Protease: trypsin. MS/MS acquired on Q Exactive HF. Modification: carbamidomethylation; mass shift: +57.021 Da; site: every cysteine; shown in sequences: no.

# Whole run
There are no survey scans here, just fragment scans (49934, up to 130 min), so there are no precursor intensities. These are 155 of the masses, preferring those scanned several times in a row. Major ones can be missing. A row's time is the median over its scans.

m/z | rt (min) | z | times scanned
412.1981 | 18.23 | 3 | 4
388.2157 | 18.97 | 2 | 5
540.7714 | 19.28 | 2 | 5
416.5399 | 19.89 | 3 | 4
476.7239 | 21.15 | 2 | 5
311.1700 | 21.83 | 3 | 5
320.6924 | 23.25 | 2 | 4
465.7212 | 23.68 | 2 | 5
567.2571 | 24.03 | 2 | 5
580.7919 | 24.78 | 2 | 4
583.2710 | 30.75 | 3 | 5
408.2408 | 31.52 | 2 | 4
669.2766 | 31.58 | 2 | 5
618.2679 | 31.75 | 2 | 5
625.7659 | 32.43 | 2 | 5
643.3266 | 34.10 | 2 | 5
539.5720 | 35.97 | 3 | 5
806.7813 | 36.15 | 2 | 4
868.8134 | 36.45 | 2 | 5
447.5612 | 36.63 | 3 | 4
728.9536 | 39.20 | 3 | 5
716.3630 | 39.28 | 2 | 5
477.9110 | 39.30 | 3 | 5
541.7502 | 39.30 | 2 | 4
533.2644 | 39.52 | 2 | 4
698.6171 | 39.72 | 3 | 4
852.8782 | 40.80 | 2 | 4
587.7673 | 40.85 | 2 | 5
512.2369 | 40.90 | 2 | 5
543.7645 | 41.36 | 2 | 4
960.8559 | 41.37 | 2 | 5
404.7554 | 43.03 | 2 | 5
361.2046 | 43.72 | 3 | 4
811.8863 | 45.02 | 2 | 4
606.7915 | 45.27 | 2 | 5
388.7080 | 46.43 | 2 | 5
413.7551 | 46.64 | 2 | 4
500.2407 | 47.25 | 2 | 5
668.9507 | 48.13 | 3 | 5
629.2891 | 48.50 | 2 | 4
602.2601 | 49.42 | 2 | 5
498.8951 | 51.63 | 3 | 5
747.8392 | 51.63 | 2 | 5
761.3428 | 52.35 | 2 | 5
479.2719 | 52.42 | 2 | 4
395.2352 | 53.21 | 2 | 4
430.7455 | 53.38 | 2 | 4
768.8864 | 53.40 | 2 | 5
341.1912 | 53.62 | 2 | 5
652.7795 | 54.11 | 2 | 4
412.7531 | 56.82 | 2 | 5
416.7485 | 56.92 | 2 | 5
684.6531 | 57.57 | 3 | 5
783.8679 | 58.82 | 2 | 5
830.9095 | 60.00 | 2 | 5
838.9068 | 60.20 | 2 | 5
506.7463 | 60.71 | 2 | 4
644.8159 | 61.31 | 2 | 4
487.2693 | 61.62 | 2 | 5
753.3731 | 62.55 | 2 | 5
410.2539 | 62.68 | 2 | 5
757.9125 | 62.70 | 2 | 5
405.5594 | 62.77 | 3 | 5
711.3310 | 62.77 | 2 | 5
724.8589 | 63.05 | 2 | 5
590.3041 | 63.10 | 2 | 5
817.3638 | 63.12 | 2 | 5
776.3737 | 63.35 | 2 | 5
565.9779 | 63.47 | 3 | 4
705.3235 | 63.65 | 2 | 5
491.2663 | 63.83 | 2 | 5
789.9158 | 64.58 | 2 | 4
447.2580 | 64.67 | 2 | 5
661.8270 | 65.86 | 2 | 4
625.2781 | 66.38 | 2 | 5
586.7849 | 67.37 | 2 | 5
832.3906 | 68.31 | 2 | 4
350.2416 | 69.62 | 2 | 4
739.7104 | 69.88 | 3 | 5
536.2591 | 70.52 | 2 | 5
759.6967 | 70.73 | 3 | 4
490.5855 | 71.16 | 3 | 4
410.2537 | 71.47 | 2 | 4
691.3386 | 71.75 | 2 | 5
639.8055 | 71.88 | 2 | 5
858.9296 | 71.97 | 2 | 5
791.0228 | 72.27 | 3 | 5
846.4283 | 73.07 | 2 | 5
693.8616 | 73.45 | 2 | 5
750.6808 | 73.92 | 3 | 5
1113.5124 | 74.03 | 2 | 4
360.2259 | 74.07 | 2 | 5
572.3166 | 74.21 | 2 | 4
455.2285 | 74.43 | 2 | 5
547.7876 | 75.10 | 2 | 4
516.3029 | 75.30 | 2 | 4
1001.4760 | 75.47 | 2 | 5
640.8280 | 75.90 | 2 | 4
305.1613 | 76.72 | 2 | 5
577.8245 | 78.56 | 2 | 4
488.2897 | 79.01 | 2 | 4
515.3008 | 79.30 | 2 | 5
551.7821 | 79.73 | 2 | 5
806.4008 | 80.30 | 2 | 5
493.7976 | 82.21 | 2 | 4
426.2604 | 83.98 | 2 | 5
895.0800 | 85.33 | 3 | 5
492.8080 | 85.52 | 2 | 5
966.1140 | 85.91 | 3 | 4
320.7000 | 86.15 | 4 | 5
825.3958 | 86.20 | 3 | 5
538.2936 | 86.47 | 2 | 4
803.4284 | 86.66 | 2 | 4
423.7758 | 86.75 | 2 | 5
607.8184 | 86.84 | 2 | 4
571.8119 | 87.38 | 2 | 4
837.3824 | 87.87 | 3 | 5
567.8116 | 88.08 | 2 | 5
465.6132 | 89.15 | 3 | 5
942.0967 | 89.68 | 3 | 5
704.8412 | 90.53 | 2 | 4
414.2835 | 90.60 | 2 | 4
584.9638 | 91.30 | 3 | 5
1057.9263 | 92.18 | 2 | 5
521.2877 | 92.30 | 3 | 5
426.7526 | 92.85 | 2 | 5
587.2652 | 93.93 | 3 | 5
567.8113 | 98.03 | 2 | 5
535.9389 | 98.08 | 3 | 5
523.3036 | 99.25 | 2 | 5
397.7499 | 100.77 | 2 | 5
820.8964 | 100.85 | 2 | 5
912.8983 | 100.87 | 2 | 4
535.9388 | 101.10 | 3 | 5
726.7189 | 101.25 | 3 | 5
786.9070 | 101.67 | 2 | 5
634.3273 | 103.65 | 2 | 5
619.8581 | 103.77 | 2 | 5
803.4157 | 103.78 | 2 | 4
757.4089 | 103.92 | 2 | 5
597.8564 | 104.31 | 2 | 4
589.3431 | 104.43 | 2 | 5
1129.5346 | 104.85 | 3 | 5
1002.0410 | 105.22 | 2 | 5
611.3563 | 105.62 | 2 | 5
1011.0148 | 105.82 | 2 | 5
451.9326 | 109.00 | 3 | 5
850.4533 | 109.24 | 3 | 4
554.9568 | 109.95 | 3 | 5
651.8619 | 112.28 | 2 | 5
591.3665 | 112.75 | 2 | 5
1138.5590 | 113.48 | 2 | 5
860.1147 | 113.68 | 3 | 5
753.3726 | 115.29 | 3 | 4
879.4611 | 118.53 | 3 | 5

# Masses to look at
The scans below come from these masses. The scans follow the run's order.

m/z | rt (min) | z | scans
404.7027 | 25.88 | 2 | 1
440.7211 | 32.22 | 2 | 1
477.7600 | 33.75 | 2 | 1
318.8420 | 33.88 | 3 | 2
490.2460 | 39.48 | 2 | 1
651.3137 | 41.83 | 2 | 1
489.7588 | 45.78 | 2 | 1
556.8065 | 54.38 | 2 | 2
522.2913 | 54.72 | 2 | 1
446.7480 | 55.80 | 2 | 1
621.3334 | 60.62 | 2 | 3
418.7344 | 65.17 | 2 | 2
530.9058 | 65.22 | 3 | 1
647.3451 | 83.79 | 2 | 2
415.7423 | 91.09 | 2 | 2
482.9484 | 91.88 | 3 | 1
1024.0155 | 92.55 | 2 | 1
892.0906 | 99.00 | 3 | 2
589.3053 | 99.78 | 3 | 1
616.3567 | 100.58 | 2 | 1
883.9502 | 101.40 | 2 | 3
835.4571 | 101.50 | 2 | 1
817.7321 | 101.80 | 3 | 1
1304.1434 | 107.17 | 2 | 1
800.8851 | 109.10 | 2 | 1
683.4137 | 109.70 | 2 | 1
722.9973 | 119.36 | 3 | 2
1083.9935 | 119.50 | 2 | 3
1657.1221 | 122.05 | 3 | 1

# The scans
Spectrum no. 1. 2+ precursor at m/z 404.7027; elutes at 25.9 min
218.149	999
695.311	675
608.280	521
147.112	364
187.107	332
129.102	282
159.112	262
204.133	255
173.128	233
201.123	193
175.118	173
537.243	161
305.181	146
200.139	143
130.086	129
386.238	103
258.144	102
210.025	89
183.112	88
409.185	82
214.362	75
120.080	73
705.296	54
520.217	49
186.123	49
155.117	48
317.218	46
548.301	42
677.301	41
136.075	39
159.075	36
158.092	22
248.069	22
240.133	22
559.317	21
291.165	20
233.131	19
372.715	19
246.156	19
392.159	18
Peak labels: 175.118 y1, 246.156 y2, 409.185 y3, 537.243 y4, 608.280 y5, 695.311 y6, 201.123 b2, 158.092 y1-17, 392.159 y3-17, 520.217 y4-17, 677.301 y6-18, 183.112 b2-18, 173.128 a2
First choice: LSAQM(diox)AR (0.90)

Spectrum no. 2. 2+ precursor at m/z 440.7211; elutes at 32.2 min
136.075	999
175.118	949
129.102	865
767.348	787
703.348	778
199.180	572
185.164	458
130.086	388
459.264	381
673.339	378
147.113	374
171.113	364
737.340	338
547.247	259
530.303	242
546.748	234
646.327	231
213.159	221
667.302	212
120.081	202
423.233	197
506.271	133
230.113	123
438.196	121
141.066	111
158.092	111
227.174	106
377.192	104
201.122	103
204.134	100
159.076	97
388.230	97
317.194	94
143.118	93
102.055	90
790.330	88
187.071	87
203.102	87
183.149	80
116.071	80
Peak labels: nothing assigned
First choice: not identified

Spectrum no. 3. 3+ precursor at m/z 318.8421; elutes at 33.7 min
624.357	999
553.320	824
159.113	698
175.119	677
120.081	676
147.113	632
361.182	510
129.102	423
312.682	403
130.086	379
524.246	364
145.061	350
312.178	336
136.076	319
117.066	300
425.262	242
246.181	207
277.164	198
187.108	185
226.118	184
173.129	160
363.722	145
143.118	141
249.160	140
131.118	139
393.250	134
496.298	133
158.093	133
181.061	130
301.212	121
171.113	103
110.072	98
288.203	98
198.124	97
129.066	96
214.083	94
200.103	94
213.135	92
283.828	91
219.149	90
Peak labels: 175.119 y1, 312.178 y2, 425.262 y3, 213.135 y3(2+), 496.298 y4, 553.320 y5, 277.164 y5(2+), 624.357 y6, 312.682 y6(2+), 145.061 b2, 158.093 y1-17, 214.083 b3-18, 117.066 a2, 129.066 int. AG, 143.118 int. VA-28, 159.113 int. SV-28, 171.113 int. VA, 187.108 int. SV, 200.103 int. AGA, 110.072 immonium H
First choice: SGSVAGALHR (0.99)

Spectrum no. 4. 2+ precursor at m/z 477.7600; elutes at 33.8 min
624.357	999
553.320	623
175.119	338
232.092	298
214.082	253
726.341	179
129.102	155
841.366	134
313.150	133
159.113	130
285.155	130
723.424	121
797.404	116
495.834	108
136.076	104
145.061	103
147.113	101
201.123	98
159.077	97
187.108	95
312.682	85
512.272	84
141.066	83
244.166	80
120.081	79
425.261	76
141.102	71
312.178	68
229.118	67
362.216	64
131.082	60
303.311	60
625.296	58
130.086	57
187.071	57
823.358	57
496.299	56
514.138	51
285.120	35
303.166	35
The same neutral mass as scan 3, at another charge and at about the same time. Recurring here: that scan's b2, y1, y2, y3, y4, y5, y6 and y6(2+).
Peak labels: 175.119 y1, 312.178 y2, 425.261 y3, 496.299 y4, 553.320 y5, 624.357 y6, 312.682 y6(2+), 723.424 y7, 362.216 y7(2+), 145.061 b2, 232.092 b3, 214.082 b3-18, 313.150 b4-18, 159.113 int. SV-28, 187.108 int. SV
First choice: SGSVAGALHR (0.99)

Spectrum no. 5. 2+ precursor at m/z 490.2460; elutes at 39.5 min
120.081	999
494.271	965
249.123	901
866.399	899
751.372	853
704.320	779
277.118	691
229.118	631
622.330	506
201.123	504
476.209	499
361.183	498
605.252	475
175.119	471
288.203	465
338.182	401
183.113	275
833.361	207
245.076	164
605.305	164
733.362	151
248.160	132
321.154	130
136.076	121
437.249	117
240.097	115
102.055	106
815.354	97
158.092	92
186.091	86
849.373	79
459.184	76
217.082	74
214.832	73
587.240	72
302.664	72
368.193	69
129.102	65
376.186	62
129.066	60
Peak labels: 175.119 y1, 338.182 y2, 437.249 y3, 494.271 y4, 622.330 y5, 751.372 y6, 376.186 y6(2+), 866.399 y7, 229.118 b2, 158.092 y1-17, 321.154 y2-17, 605.305 y5-17, 733.362 y6-18, 849.373 y7-17, 201.123 a2, 217.082 int. DE-28, 245.076 int. DE, 102.055 immonium E, 136.076 immonium Y
First choice: LDEQGVYR (0.99)

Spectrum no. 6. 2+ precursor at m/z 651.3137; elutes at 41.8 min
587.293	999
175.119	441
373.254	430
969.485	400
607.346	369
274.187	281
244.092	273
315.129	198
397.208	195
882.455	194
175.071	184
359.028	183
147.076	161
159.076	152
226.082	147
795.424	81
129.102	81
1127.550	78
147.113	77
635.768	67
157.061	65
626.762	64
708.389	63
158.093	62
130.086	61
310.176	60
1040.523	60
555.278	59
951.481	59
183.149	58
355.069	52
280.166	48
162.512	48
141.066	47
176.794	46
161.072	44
Peak labels: 147.113 y1, 310.176 y2, 397.208 y3, 607.346 y5, 708.389 y6, 795.424 y7, 882.455 y8, 969.485 y9, 1040.523 y10, 1127.550 y11, 175.071 b2, 129.102 y1-18, 130.086 y1-17, 951.481 y9-18, 555.278 y11-18(2+), 157.061 b2-18, 244.092 b3-18, 315.129 b4-18, 147.076 a2, 141.066 int. SA-18, 159.076 int. SA
First choice: SSSASSSTPISYK (0.99)

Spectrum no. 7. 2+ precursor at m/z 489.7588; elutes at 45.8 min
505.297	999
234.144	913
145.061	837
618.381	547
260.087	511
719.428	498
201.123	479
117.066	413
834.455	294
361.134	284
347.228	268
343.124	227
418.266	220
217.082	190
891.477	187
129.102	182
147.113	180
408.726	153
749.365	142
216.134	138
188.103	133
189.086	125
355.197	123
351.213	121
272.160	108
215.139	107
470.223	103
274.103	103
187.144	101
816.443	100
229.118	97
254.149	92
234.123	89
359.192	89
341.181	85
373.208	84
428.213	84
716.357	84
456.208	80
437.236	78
Peak labels: 147.113 y1, 234.144 y2, 347.228 y3, 418.266 y4, 505.297 y5, 618.381 y6, 719.428 y7, 834.455 y8, 891.477 y9, 145.061 b2, 260.087 b3, 361.134 b4, 129.102 y1-18, 216.134 y2-18, 351.213 y7-18(2+), 816.443 y8-18, 408.726 y8-18(2+), 437.236 y9-18(2+), 343.124 b4-18, 456.208 b5-18, 117.066 a2, 187.144 int. TL-28, 189.086 int. DT-28, 201.123 int. LS, 215.139 int. TL, 217.082 int. DT, 254.149 int. LSA-18, 272.160 int. LSA, 274.103 int. GDT, 359.192 int. SAIS, 373.208 int. TLSA
First choice: SGDTLSAISK (0.99)

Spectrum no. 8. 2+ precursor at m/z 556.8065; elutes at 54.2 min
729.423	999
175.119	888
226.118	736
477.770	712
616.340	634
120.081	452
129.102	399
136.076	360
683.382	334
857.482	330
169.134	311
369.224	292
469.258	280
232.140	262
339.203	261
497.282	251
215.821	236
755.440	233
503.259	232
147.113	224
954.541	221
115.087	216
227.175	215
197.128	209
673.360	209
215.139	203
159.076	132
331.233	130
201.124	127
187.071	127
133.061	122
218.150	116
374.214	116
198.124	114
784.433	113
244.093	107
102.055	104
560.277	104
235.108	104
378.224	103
Peak labels: 175.119 y1, 374.214 y3, 503.259 y4, 616.340 y5, 729.423 y6, 857.482 y7, 954.541 y8, 477.770 y8(2+), 159.076 b2, 469.258 y8-17(2+), 198.124 int. PQ-28, 226.118 int. PQ, 227.175 int. LL, 339.203 int. PQL, 102.055 immonium E
First choice: ASPQLLEQAR (0.99)

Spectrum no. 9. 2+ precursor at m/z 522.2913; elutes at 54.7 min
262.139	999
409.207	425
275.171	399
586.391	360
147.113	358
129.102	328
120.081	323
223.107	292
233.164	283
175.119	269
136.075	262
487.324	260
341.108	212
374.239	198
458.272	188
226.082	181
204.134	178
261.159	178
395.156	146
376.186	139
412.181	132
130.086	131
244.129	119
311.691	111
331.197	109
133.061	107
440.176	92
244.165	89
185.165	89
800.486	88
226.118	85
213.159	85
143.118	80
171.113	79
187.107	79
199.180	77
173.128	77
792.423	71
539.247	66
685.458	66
Peak labels: 147.113 y1, 204.134 y2, 275.171 y3, 374.239 y4, 487.324 y5, 244.165 y5(2+), 586.391 y6, 685.458 y7, 800.486 y8, 129.102 y1-18, 130.086 y1-17, 187.107 y2-17, 226.082 b2-18, 341.108 b3-18, 440.176 b4-18, 539.247 b5-18
First choice: ENDVVLVAGK (0.99)

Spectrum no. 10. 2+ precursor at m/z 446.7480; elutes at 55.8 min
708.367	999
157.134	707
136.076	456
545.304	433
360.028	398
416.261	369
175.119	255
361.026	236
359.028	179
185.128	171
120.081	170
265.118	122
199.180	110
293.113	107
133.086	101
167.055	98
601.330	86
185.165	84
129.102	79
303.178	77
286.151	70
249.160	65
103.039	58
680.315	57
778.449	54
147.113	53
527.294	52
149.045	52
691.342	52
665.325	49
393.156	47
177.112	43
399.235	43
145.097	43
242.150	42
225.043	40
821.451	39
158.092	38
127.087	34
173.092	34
Peak labels: 175.119 y1, 303.178 y2, 416.261 y3, 545.304 y4, 708.367 y5, 821.451 y6, 185.128 b2, 158.092 y1-17, 286.151 y2-17, 399.235 y3-17, 527.294 y4-18, 691.342 y5-17, 157.134 a2, 242.150 int. LQ, 265.118 int. YE-28, 293.113 int. YE, 136.076 immonium Y
First choice: ALYELQR (0.99)

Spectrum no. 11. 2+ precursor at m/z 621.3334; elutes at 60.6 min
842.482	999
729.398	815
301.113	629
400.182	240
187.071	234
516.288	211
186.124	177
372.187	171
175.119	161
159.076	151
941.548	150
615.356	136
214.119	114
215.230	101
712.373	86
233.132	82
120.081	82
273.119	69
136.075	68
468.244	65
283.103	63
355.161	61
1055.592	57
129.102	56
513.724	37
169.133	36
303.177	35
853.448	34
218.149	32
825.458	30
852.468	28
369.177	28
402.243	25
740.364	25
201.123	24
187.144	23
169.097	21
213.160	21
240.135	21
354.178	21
Peak labels: 175.119 y1, 303.177 y2, 402.243 y3, 516.288 y4, 615.356 y5, 729.398 y6, 842.482 y7, 941.548 y8, 1055.592 y9, 187.071 b2, 301.113 b3, 400.182 b4, 712.373 y6-17, 825.458 y7-17, 283.103 b3-18, 159.076 a2, 273.119 a3, 372.187 a4, 186.124 int. NV-28, 213.160 int. VI, 214.119 int. NV
First choice: DANVINVNVQR (0.99)

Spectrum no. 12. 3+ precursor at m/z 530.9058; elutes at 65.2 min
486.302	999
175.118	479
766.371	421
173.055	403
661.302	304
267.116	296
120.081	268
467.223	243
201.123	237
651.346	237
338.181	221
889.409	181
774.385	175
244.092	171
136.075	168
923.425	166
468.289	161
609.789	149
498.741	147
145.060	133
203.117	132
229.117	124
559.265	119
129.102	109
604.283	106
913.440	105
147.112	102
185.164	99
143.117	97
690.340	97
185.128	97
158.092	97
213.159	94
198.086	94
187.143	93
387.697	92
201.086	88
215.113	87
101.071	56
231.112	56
Peak labels: 175.118 y1, 467.223 y3, 604.283 y4, 661.302 y5, 774.385 y6, 387.697 y6(2+), 889.409 y7, 559.265 y9(2+), 609.789 y10(2+), 173.055 b2, 244.092 b3, 158.092 y1-17, 145.060 a2, 136.075 immonium Y
First choice: DGAETDLDLGHYER (0.99)

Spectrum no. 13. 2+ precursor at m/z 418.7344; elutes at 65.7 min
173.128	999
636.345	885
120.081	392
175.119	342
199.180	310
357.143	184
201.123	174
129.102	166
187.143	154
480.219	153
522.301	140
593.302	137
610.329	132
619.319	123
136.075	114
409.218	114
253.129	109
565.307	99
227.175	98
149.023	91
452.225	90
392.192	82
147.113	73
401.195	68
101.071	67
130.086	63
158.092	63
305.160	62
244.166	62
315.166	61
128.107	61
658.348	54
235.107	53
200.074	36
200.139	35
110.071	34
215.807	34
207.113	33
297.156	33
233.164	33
Peak labels: 175.119 y1, 409.218 y3, 522.301 y4, 636.345 y5, 201.123 b2, 315.166 b3, 158.092 y1-17, 305.160 y2-17, 392.192 y3-17, 619.319 y5-17, 297.156 b3-18, 173.128 a2, 207.113 int. SF-28, 235.107 int. SF, 120.081 immonium F
First choice: TVNLSFR (0.95)

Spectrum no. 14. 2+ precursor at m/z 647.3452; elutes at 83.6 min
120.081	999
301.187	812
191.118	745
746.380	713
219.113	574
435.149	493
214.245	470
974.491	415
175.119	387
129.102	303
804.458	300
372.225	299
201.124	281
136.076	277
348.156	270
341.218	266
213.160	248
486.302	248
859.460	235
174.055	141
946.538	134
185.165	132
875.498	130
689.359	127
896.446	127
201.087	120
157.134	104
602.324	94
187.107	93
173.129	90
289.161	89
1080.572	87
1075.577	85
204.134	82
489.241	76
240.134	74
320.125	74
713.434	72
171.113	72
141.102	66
Peak labels: 204.134 y2, 301.187 y3, 372.225 y4, 804.458 y8, 875.498 y9, 946.538 y10, 1075.577 y11, 219.113 b2, 348.156 b3, 129.102 y1-18, 187.107 y2-17, 191.118 a2, 185.165 int. VL-28, 201.087 int. EA, 213.160 int. VL, 341.218 int. AGVL, 120.081 immonium F, 136.076 immonium Y
First choice: AFEAAGVLYAPGK (0.99)

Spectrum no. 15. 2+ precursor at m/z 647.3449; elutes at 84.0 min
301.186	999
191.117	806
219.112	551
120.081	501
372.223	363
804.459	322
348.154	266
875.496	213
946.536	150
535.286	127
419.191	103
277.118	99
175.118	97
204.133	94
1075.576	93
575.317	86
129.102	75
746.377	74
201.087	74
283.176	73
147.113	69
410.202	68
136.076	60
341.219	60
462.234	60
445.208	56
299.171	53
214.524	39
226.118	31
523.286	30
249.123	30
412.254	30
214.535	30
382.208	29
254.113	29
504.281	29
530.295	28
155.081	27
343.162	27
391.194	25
Same precursor as scan 14 and at about the same time. Recurring here: scan 14's b3, y2, y3, y4, y8, y9, y10 and y11.
Peak labels: 147.113 y1, 204.133 y2, 301.186 y3, 372.223 y4, 535.286 y5, 804.459 y8, 875.496 y9, 946.536 y10, 1075.576 y11, 219.112 b2, 348.154 b3, 419.191 b4, 129.102 y1-18, 283.176 y3-18, 191.117 a2, 391.194 a4, 155.081 int. PG, 201.087 int. EA, 226.118 int. APG, 249.123 int. FE-28, 277.118 int. FE, 299.171 int. AAGV, 341.219 int. AGVL, 120.081 immonium F, 136.076 immonium Y
First choice: AFEAAGVLYAPGK (0.99)

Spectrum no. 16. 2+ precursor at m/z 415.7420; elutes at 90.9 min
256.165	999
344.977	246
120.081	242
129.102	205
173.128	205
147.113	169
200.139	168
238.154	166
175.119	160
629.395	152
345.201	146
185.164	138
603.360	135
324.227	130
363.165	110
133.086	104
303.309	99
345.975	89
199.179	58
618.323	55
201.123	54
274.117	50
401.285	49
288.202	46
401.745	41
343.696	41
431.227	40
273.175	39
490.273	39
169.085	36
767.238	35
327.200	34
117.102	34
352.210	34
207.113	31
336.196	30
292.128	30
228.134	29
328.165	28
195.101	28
Peak labels: nothing assigned
First choice: no peptide assigned

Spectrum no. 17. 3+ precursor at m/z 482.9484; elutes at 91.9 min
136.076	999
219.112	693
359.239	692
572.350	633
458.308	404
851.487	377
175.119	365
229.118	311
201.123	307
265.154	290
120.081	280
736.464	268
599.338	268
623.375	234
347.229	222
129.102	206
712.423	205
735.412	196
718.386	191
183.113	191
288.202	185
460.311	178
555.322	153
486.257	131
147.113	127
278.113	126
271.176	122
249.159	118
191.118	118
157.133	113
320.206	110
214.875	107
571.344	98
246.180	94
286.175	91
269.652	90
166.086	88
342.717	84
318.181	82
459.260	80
Peak labels: 175.119 y1, 288.202 y2, 359.239 y3, 458.308 y4, 572.350 y5, 735.412 y6, 229.118 b2, 486.257 b4, 599.338 b5, 712.423 b6, 271.176 y2-17, 555.322 y5-17, 718.386 y6-17, 201.123 a2, 571.344 a5, 278.113 int. YN, 136.076 immonium Y
First choice: LDKELLYNVALR (0.99)

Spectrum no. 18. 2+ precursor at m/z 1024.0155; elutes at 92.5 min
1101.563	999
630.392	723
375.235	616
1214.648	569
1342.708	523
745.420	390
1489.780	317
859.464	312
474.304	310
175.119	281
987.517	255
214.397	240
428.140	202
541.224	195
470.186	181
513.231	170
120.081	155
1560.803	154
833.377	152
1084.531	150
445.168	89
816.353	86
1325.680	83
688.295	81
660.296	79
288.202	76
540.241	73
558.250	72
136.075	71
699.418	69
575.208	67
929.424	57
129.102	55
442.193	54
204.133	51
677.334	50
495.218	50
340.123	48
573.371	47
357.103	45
Peak labels: 175.119 y1, 288.202 y2, 375.235 y3, 474.304 y4, 573.371 y5, 630.392 y6, 745.420 y7, 859.464 y8, 987.517 y9, 1101.563 y10, 1214.648 y11, 1342.708 y12, 1489.780 y13, 1560.803 y14, 558.250 b6, 833.377 b8, 1084.531 y10-17, 1325.680 y12-17, 470.186 b5-17, 540.241 b6-18, 541.224 b6-17, 688.295 b7-17, 816.353 b8-17, 120.081 immonium F
First choice: LSGDNAFQINQNN(deam)GVVSLR (0.99)

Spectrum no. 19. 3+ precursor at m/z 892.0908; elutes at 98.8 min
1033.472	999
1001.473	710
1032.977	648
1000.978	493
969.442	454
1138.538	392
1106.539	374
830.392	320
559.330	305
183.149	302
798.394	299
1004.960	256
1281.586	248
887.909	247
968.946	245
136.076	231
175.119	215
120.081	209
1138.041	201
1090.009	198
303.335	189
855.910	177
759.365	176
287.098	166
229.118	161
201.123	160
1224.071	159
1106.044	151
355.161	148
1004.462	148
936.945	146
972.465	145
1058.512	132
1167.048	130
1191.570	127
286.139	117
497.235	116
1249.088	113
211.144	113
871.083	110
Peak labels: 175.119 y1, 559.330 y4, 830.392 y13(2+), 887.909 y14(2+), 969.442 y15(2+), 1004.960 y16(2+), 1033.472 y17(2+), 1090.009 y18(2+), 1138.538 y19(2+), 1167.048 y20(2+), 1224.071 y22(2+), 798.394 y13-64(2+), 855.910 y14-64(2+), 1001.473 y17-64(2+), 1106.539 y19-64(2+), 183.149 int. PL-28, 201.123 int. LD-28, 211.144 int. PL, 229.118 int. LD, 120.081 immonium F, 136.076 immonium Y
First choice: LNGGGPLGAYN(deam)ENYM(ox)AFTLDEVRR (0.80); else LNGGGPLGAYNEN(deam)YM(ox)AFTLDEVRR (0.05); else another sequence or form (0.15)
The site of the modification is ambiguous.

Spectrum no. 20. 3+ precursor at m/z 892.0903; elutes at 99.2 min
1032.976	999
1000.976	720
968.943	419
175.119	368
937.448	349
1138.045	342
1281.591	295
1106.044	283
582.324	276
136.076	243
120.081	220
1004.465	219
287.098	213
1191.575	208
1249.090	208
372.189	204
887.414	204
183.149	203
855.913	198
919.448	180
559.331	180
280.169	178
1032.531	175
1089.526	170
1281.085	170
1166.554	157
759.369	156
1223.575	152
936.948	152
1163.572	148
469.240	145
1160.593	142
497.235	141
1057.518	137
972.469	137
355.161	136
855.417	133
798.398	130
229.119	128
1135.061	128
Peak labels: 175.119 y1, 559.331 y4, 280.169 y4(2+), 887.414 y14(2+), 968.943 y15(2+), 1004.465 y16(2+), 1032.976 y17(2+), 1089.526 y18(2+), 1138.045 y19(2+), 1166.554 y20(2+), 1223.575 y22(2+), 1281.085 y23(2+), 229.119 b2, 497.235 b6, 855.417 y14-64(2+), 936.948 y15-64(2+), 972.469 y16-64(2+), 1000.976 y17-64(2+), 1057.518 y18-64(2+), 1106.044 y19-64(2+), 1191.575 y22-64(2+), 1249.090 y23-64(2+), 469.240 a6, 287.098 int. N(deam)GGG, 120.081 immonium F, 136.076 immonium Y, 855.913 y14-64(2+)+i, 1281.591 y23(2+)+i
First choice: LN(deam)GGGPLGAYNENYM(ox)AFTLDEVRR (0.90)

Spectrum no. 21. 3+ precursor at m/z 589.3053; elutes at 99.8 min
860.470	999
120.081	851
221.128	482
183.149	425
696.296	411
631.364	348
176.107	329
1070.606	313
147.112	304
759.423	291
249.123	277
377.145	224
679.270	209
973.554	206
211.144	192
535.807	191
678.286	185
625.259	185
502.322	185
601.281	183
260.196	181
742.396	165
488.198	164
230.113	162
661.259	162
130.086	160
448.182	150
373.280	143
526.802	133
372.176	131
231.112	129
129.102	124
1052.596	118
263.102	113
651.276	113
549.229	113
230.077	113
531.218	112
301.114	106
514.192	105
Peak labels: 147.112 y1, 260.196 y2, 373.280 y3, 502.322 y4, 631.364 y5, 759.423 y6, 860.470 y7, 973.554 y8, 1070.606 y9, 535.807 y9(2+), 249.123 b2, 625.259 b5, 696.296 b6, 129.102 y1-18, 130.086 y1-17, 742.396 y6-17, 1052.596 y9-18, 526.802 y9-18(2+), 231.112 b2-18, 678.286 b6-18, 679.270 b6-17, 221.128 a2, 183.149 int. PI-28, 211.144 int. PI, 230.077 int. DN, 230.113 int. TQ, 263.102 int. FD, 301.114 int. DNA, 372.176 int. EEL, 377.145 int. FDN, 448.182 int. FDNA, 488.198 int. TQEE, 120.081 immonium F
First choice: FTFDNAPITQEELIK (0.99)

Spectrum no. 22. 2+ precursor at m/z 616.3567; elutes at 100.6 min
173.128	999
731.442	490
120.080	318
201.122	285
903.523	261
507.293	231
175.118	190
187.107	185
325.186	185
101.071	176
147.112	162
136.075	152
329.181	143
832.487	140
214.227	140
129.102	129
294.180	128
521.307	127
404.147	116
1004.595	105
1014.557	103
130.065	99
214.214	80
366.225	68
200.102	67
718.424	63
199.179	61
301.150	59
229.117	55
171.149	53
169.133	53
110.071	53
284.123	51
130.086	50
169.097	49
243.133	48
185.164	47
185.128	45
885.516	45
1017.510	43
Peak labels: 147.112 y1, 294.180 y2, 521.307 y4, 731.442 y6, 366.225 y6(2+), 832.487 y7, 903.523 y8, 201.122 b2, 329.181 b3, 129.102 y1-18, 130.086 y1-17, 885.516 y8-18, 1014.557 y9-17, 507.293 y9-18(2+), 173.128 a2, 200.102 int. QA, 301.150 int. QAT, 325.186 int. PLN, 101.071 immonium Q, 120.080 immonium F
First choice: SIQATPLNLFK (0.99)

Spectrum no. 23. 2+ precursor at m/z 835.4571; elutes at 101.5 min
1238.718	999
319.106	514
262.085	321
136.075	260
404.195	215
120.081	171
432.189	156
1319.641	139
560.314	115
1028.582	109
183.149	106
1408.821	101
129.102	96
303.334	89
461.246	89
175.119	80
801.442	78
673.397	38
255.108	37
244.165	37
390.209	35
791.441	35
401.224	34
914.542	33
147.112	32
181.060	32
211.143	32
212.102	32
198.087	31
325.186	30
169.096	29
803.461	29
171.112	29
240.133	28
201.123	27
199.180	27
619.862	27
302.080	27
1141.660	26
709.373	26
Peak labels: 175.119 y1, 390.209 y3, 461.246 y4, 560.314 y5, 673.397 y6, 914.542 y8, 1028.582 y9, 1141.660 y10, 1238.718 y11, 619.862 y11(2+), 1408.821 y13, 262.085 b2, 319.106 b3, 432.189 b4, 198.087 b2-64, 255.108 b3-64, 302.080 b3-17, 404.195 a4, 803.461 p-64(2+), 171.112 int. GL, 183.149 int. LP-28, 211.143 int. LP, 325.186 int. PIN
First choice: NM(ox)GLPINQLIVATNR (0.99)

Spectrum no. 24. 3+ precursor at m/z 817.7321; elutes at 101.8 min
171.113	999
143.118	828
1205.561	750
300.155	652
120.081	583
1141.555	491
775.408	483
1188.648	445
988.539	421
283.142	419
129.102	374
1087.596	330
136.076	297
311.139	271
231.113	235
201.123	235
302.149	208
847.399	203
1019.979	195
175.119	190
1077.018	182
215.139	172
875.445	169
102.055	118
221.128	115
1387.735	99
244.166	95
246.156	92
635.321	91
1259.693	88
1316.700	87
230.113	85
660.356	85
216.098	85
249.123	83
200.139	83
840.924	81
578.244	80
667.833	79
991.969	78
Peak labels: 175.119 y1, 246.156 y2, 635.321 y5, 847.399 y7, 1205.561 y10, 840.924 y14(2+), 1019.979 y18(2+), 171.113 b2, 300.155 b3, 143.118 a2, 200.139 int. AK, 102.055 immonium E, 120.081 immonium F, 136.076 immonium Y
First choice: GLELGADDYLAKPFNPDELM(ox)AR (0.90)

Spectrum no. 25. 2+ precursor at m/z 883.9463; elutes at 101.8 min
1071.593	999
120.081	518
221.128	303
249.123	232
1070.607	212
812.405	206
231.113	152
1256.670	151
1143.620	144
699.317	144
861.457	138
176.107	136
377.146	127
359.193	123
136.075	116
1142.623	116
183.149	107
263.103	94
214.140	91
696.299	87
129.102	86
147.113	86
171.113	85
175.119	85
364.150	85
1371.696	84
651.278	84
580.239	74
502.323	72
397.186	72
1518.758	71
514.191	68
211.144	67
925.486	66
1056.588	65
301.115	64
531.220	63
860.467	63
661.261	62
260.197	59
Compared with scan 21, the neutral mass is about 0.98 Da heavier. The peaks in common include that scan's b2, b6, y1, y2 and y4. Shifted by that mass: that scan's y7 to 861.457, y9 to 1071.593.
Peak labels: 147.113 y1, 260.197 y2, 502.323 y4, 861.457 y7, 1071.593 y9, 1142.623 y10, 1256.670 y11, 1371.696 y12, 1518.758 y13, 249.123 b2, 696.299 b6, 129.102 y1-18, 231.113 b2-18, 221.128 a2, 183.149 int. PI-28, 211.144 int. PI, 263.103 int. FD, 301.115 int. DNA, 364.150 int. TFD, 377.146 int. FDN, 699.317 int. PITQ(deam)EE, 120.081 immonium F, 1143.620 y10+i
First choice: FTFDNAPITQ(deam)EELIK (0.95)

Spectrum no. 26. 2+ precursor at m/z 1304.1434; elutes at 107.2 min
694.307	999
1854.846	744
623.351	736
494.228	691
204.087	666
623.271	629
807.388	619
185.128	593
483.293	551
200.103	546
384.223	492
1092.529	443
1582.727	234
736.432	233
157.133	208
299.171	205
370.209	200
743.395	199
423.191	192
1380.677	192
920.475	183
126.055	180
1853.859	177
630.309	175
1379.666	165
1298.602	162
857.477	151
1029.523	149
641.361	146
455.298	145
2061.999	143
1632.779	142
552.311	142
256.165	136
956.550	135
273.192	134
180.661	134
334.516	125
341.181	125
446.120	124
Peak labels: 423.191 y3, 494.228 y4, 623.271 y5, 694.307 y6, 807.388 y7, 920.475 y8, 1092.529 y10, 1379.666 y13, 185.128 b2, 256.165 b3, 384.223 b4, 483.293 b5, 641.361 b7, 630.309 y6-64, 743.395 y7-64, 623.351 b7-18, 736.432 b8-18, 157.133 a2, 455.298 a5, 200.103 int. AQ, 299.171 int. AQV, 1380.677 y13+i
First choice: AIAQVGTISANSDSSIGDIIAEAM(ox)EK (0.99)

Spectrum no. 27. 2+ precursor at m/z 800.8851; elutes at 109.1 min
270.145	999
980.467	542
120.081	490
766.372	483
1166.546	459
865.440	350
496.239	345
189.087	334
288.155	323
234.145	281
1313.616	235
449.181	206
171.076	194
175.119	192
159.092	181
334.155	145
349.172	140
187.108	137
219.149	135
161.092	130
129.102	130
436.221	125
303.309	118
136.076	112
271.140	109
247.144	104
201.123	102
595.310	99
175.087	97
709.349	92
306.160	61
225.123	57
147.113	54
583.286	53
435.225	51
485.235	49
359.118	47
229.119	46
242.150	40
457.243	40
Peak labels: 147.113 y1, 234.145 y2, 349.172 y3, 496.239 y4, 595.310 y5, 709.349 y6, 766.372 y7, 865.440 y8, 980.467 y9, 1166.546 y10, 1313.616 y11, 189.087 b2, 288.155 b3, 435.225 b4, 129.102 y1-18, 171.076 b2-18, 270.145 b3-18, 161.092 a2, 187.108 int. SV, 219.149 int. VF-28, 247.144 int. VF, 271.140 int. VGN, 306.160 int. FW-28, 334.155 int. FW, 449.181 int. FWD, 120.081 immonium F, 159.092 immonium W
First choice: TSVFWDVGNVFDSK (0.99)

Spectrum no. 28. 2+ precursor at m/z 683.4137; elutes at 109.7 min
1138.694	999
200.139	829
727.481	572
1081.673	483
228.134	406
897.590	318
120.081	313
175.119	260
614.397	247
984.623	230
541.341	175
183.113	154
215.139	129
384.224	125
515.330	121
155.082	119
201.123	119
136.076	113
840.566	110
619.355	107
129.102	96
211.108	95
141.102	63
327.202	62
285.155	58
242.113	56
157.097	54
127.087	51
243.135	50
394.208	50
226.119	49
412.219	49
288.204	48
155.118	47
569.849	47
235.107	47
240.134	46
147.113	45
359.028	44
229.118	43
Peak labels: 175.119 y1, 288.204 y2, 515.330 y4, 614.397 y5, 727.481 y6, 840.566 y7, 897.590 y8, 984.623 y9, 1081.673 y10, 541.341 y10(2+), 1138.694 y11, 569.849 y11(2+), 228.134 b2, 285.155 b3, 211.108 b2-17, 200.139 a2, 127.087 int. GP-28, 155.082 int. GP, 242.113 int. GPS, 327.202 int. LVN
First choice: NIGPSGILVNIIR (0.99)

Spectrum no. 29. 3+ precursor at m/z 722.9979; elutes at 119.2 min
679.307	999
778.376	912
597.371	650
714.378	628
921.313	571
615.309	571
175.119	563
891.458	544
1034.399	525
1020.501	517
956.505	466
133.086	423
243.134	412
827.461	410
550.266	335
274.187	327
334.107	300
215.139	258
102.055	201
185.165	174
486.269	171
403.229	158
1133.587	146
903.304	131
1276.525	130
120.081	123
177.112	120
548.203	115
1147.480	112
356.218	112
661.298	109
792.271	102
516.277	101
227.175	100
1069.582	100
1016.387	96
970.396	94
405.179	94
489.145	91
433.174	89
Peak labels: 175.119 y1, 274.187 y2, 403.229 y3, 550.266 y4, 679.307 y5, 778.376 y6, 891.458 y7, 1020.501 y8, 1133.587 y9, 334.107 b3, 433.174 b4, 548.203 b5, 792.271 b7, 921.313 b8, 1034.399 b9, 1147.480 b10, 1276.525 b11, 486.269 y4-64, 615.309 y5-64, 661.298 y5-18, 714.378 y6-64, 827.461 y7-64, 956.505 y8-64, 1069.582 y9-64, 903.304 b8-18, 970.396 b9-64, 1016.387 b9-18, 405.179 a4, 215.139 int. EL-28, 227.175 int. LL, 243.134 int. EL, 356.218 int. ELL, 489.145 int. DDEE, 102.055 immonium E
First choice: ADM(ox)VDDEELLELVEM(ox)EVR (0.99)

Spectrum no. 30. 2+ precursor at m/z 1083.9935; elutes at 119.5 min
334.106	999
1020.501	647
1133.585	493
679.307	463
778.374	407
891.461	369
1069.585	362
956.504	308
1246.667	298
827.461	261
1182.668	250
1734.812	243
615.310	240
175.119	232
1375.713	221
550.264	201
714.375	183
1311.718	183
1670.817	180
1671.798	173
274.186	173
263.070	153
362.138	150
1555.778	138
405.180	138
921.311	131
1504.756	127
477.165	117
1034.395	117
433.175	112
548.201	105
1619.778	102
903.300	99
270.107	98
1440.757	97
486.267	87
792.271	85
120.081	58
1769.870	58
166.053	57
Same neutral mass as scan 29, at another charge and at about the same time. Shared peaks include that scan's y1, y2, y4, y5, y6, y7, y8 and y9.
Peak labels: 175.119 y1, 274.186 y2, 550.264 y4, 679.307 y5, 778.374 y6, 891.461 y7, 1020.501 y8, 1133.585 y9, 1246.667 y10, 1375.713 y11, 1504.756 y12, 1619.778 y13, 1734.812 y14, 334.106 b3, 433.175 b4, 548.201 b5, 792.271 b7, 921.311 b8, 1034.395 b9, 486.267 y4-64, 615.310 y5-64, 714.375 y6-64, 827.461 y7-64, 956.504 y8-64, 1069.585 y9-64, 1182.668 y10-64, 1311.718 y11-64, 1440.757 y12-64, 1555.778 y13-64, 1670.817 y14-64, 1769.870 y15-64, 270.107 b3-64, 903.300 b8-18, 405.180 a4, 263.070 int. DM(ox), 362.138 int. DM(ox)V, 477.165 int. DM(ox)VD
First choice: ADM(ox)VDDEELLELVEM(ox)EVR (0.99)

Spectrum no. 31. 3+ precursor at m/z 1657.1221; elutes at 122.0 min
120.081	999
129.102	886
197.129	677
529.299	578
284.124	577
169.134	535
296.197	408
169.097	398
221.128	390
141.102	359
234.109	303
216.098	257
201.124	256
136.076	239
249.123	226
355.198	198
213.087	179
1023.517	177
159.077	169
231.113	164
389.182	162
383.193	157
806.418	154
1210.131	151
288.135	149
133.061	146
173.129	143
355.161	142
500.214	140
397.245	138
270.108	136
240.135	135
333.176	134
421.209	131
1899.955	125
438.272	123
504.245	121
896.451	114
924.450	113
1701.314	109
Peak labels: nothing assigned
First choice: unidentified

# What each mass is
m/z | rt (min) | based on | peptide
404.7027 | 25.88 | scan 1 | LSAQM(diox)AR
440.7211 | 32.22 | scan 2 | unlabelled
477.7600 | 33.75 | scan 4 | SGSVAGALHR
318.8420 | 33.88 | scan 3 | SGSVAGALHR
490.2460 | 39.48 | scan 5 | LDEQGVYR
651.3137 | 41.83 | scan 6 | SSSASSSTPISYK
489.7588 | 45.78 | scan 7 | SGDTLSAISK
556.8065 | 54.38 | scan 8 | ASPQLLEQAR
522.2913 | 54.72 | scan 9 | ENDVVLVAGK
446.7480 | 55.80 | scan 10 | ALYELQR
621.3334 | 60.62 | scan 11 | DANVINVNVQR
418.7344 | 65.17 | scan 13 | TVNLSFR
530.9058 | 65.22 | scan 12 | DGAETDLDLGHYER
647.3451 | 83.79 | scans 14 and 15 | AFEAAGVLYAPGK
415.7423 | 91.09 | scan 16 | unlabelled
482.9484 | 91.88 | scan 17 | LDKELLYNVALR
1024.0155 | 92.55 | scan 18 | LSGDNAFQINQNN(deam)GVVSLR
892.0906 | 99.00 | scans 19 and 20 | LN(deam)GGGPLGAYNENYM(ox)AFTLDEVRR
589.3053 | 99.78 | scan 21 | FTFDNAPITQEELIK
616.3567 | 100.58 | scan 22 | SIQATPLNLFK
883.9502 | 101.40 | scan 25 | FTFDNAPITQ(deam)EELIK
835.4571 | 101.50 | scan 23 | NM(ox)GLPINQLIVATNR
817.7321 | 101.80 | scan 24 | GLELGADDYLAKPFNPDELM(ox)AR
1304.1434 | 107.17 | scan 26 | AIAQVGTISANSDSSIGDIIAEAM(ox)EK
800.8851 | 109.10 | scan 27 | TSVFWDVGNVFDSK
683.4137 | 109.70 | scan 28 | NIGPSGILVNIIR
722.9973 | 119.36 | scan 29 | ADM(ox)VDDEELLELVEM(ox)EVR
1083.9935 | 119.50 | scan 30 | ADM(ox)VDDEELLELVEM(ox)EVR
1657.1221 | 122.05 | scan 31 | unlabelled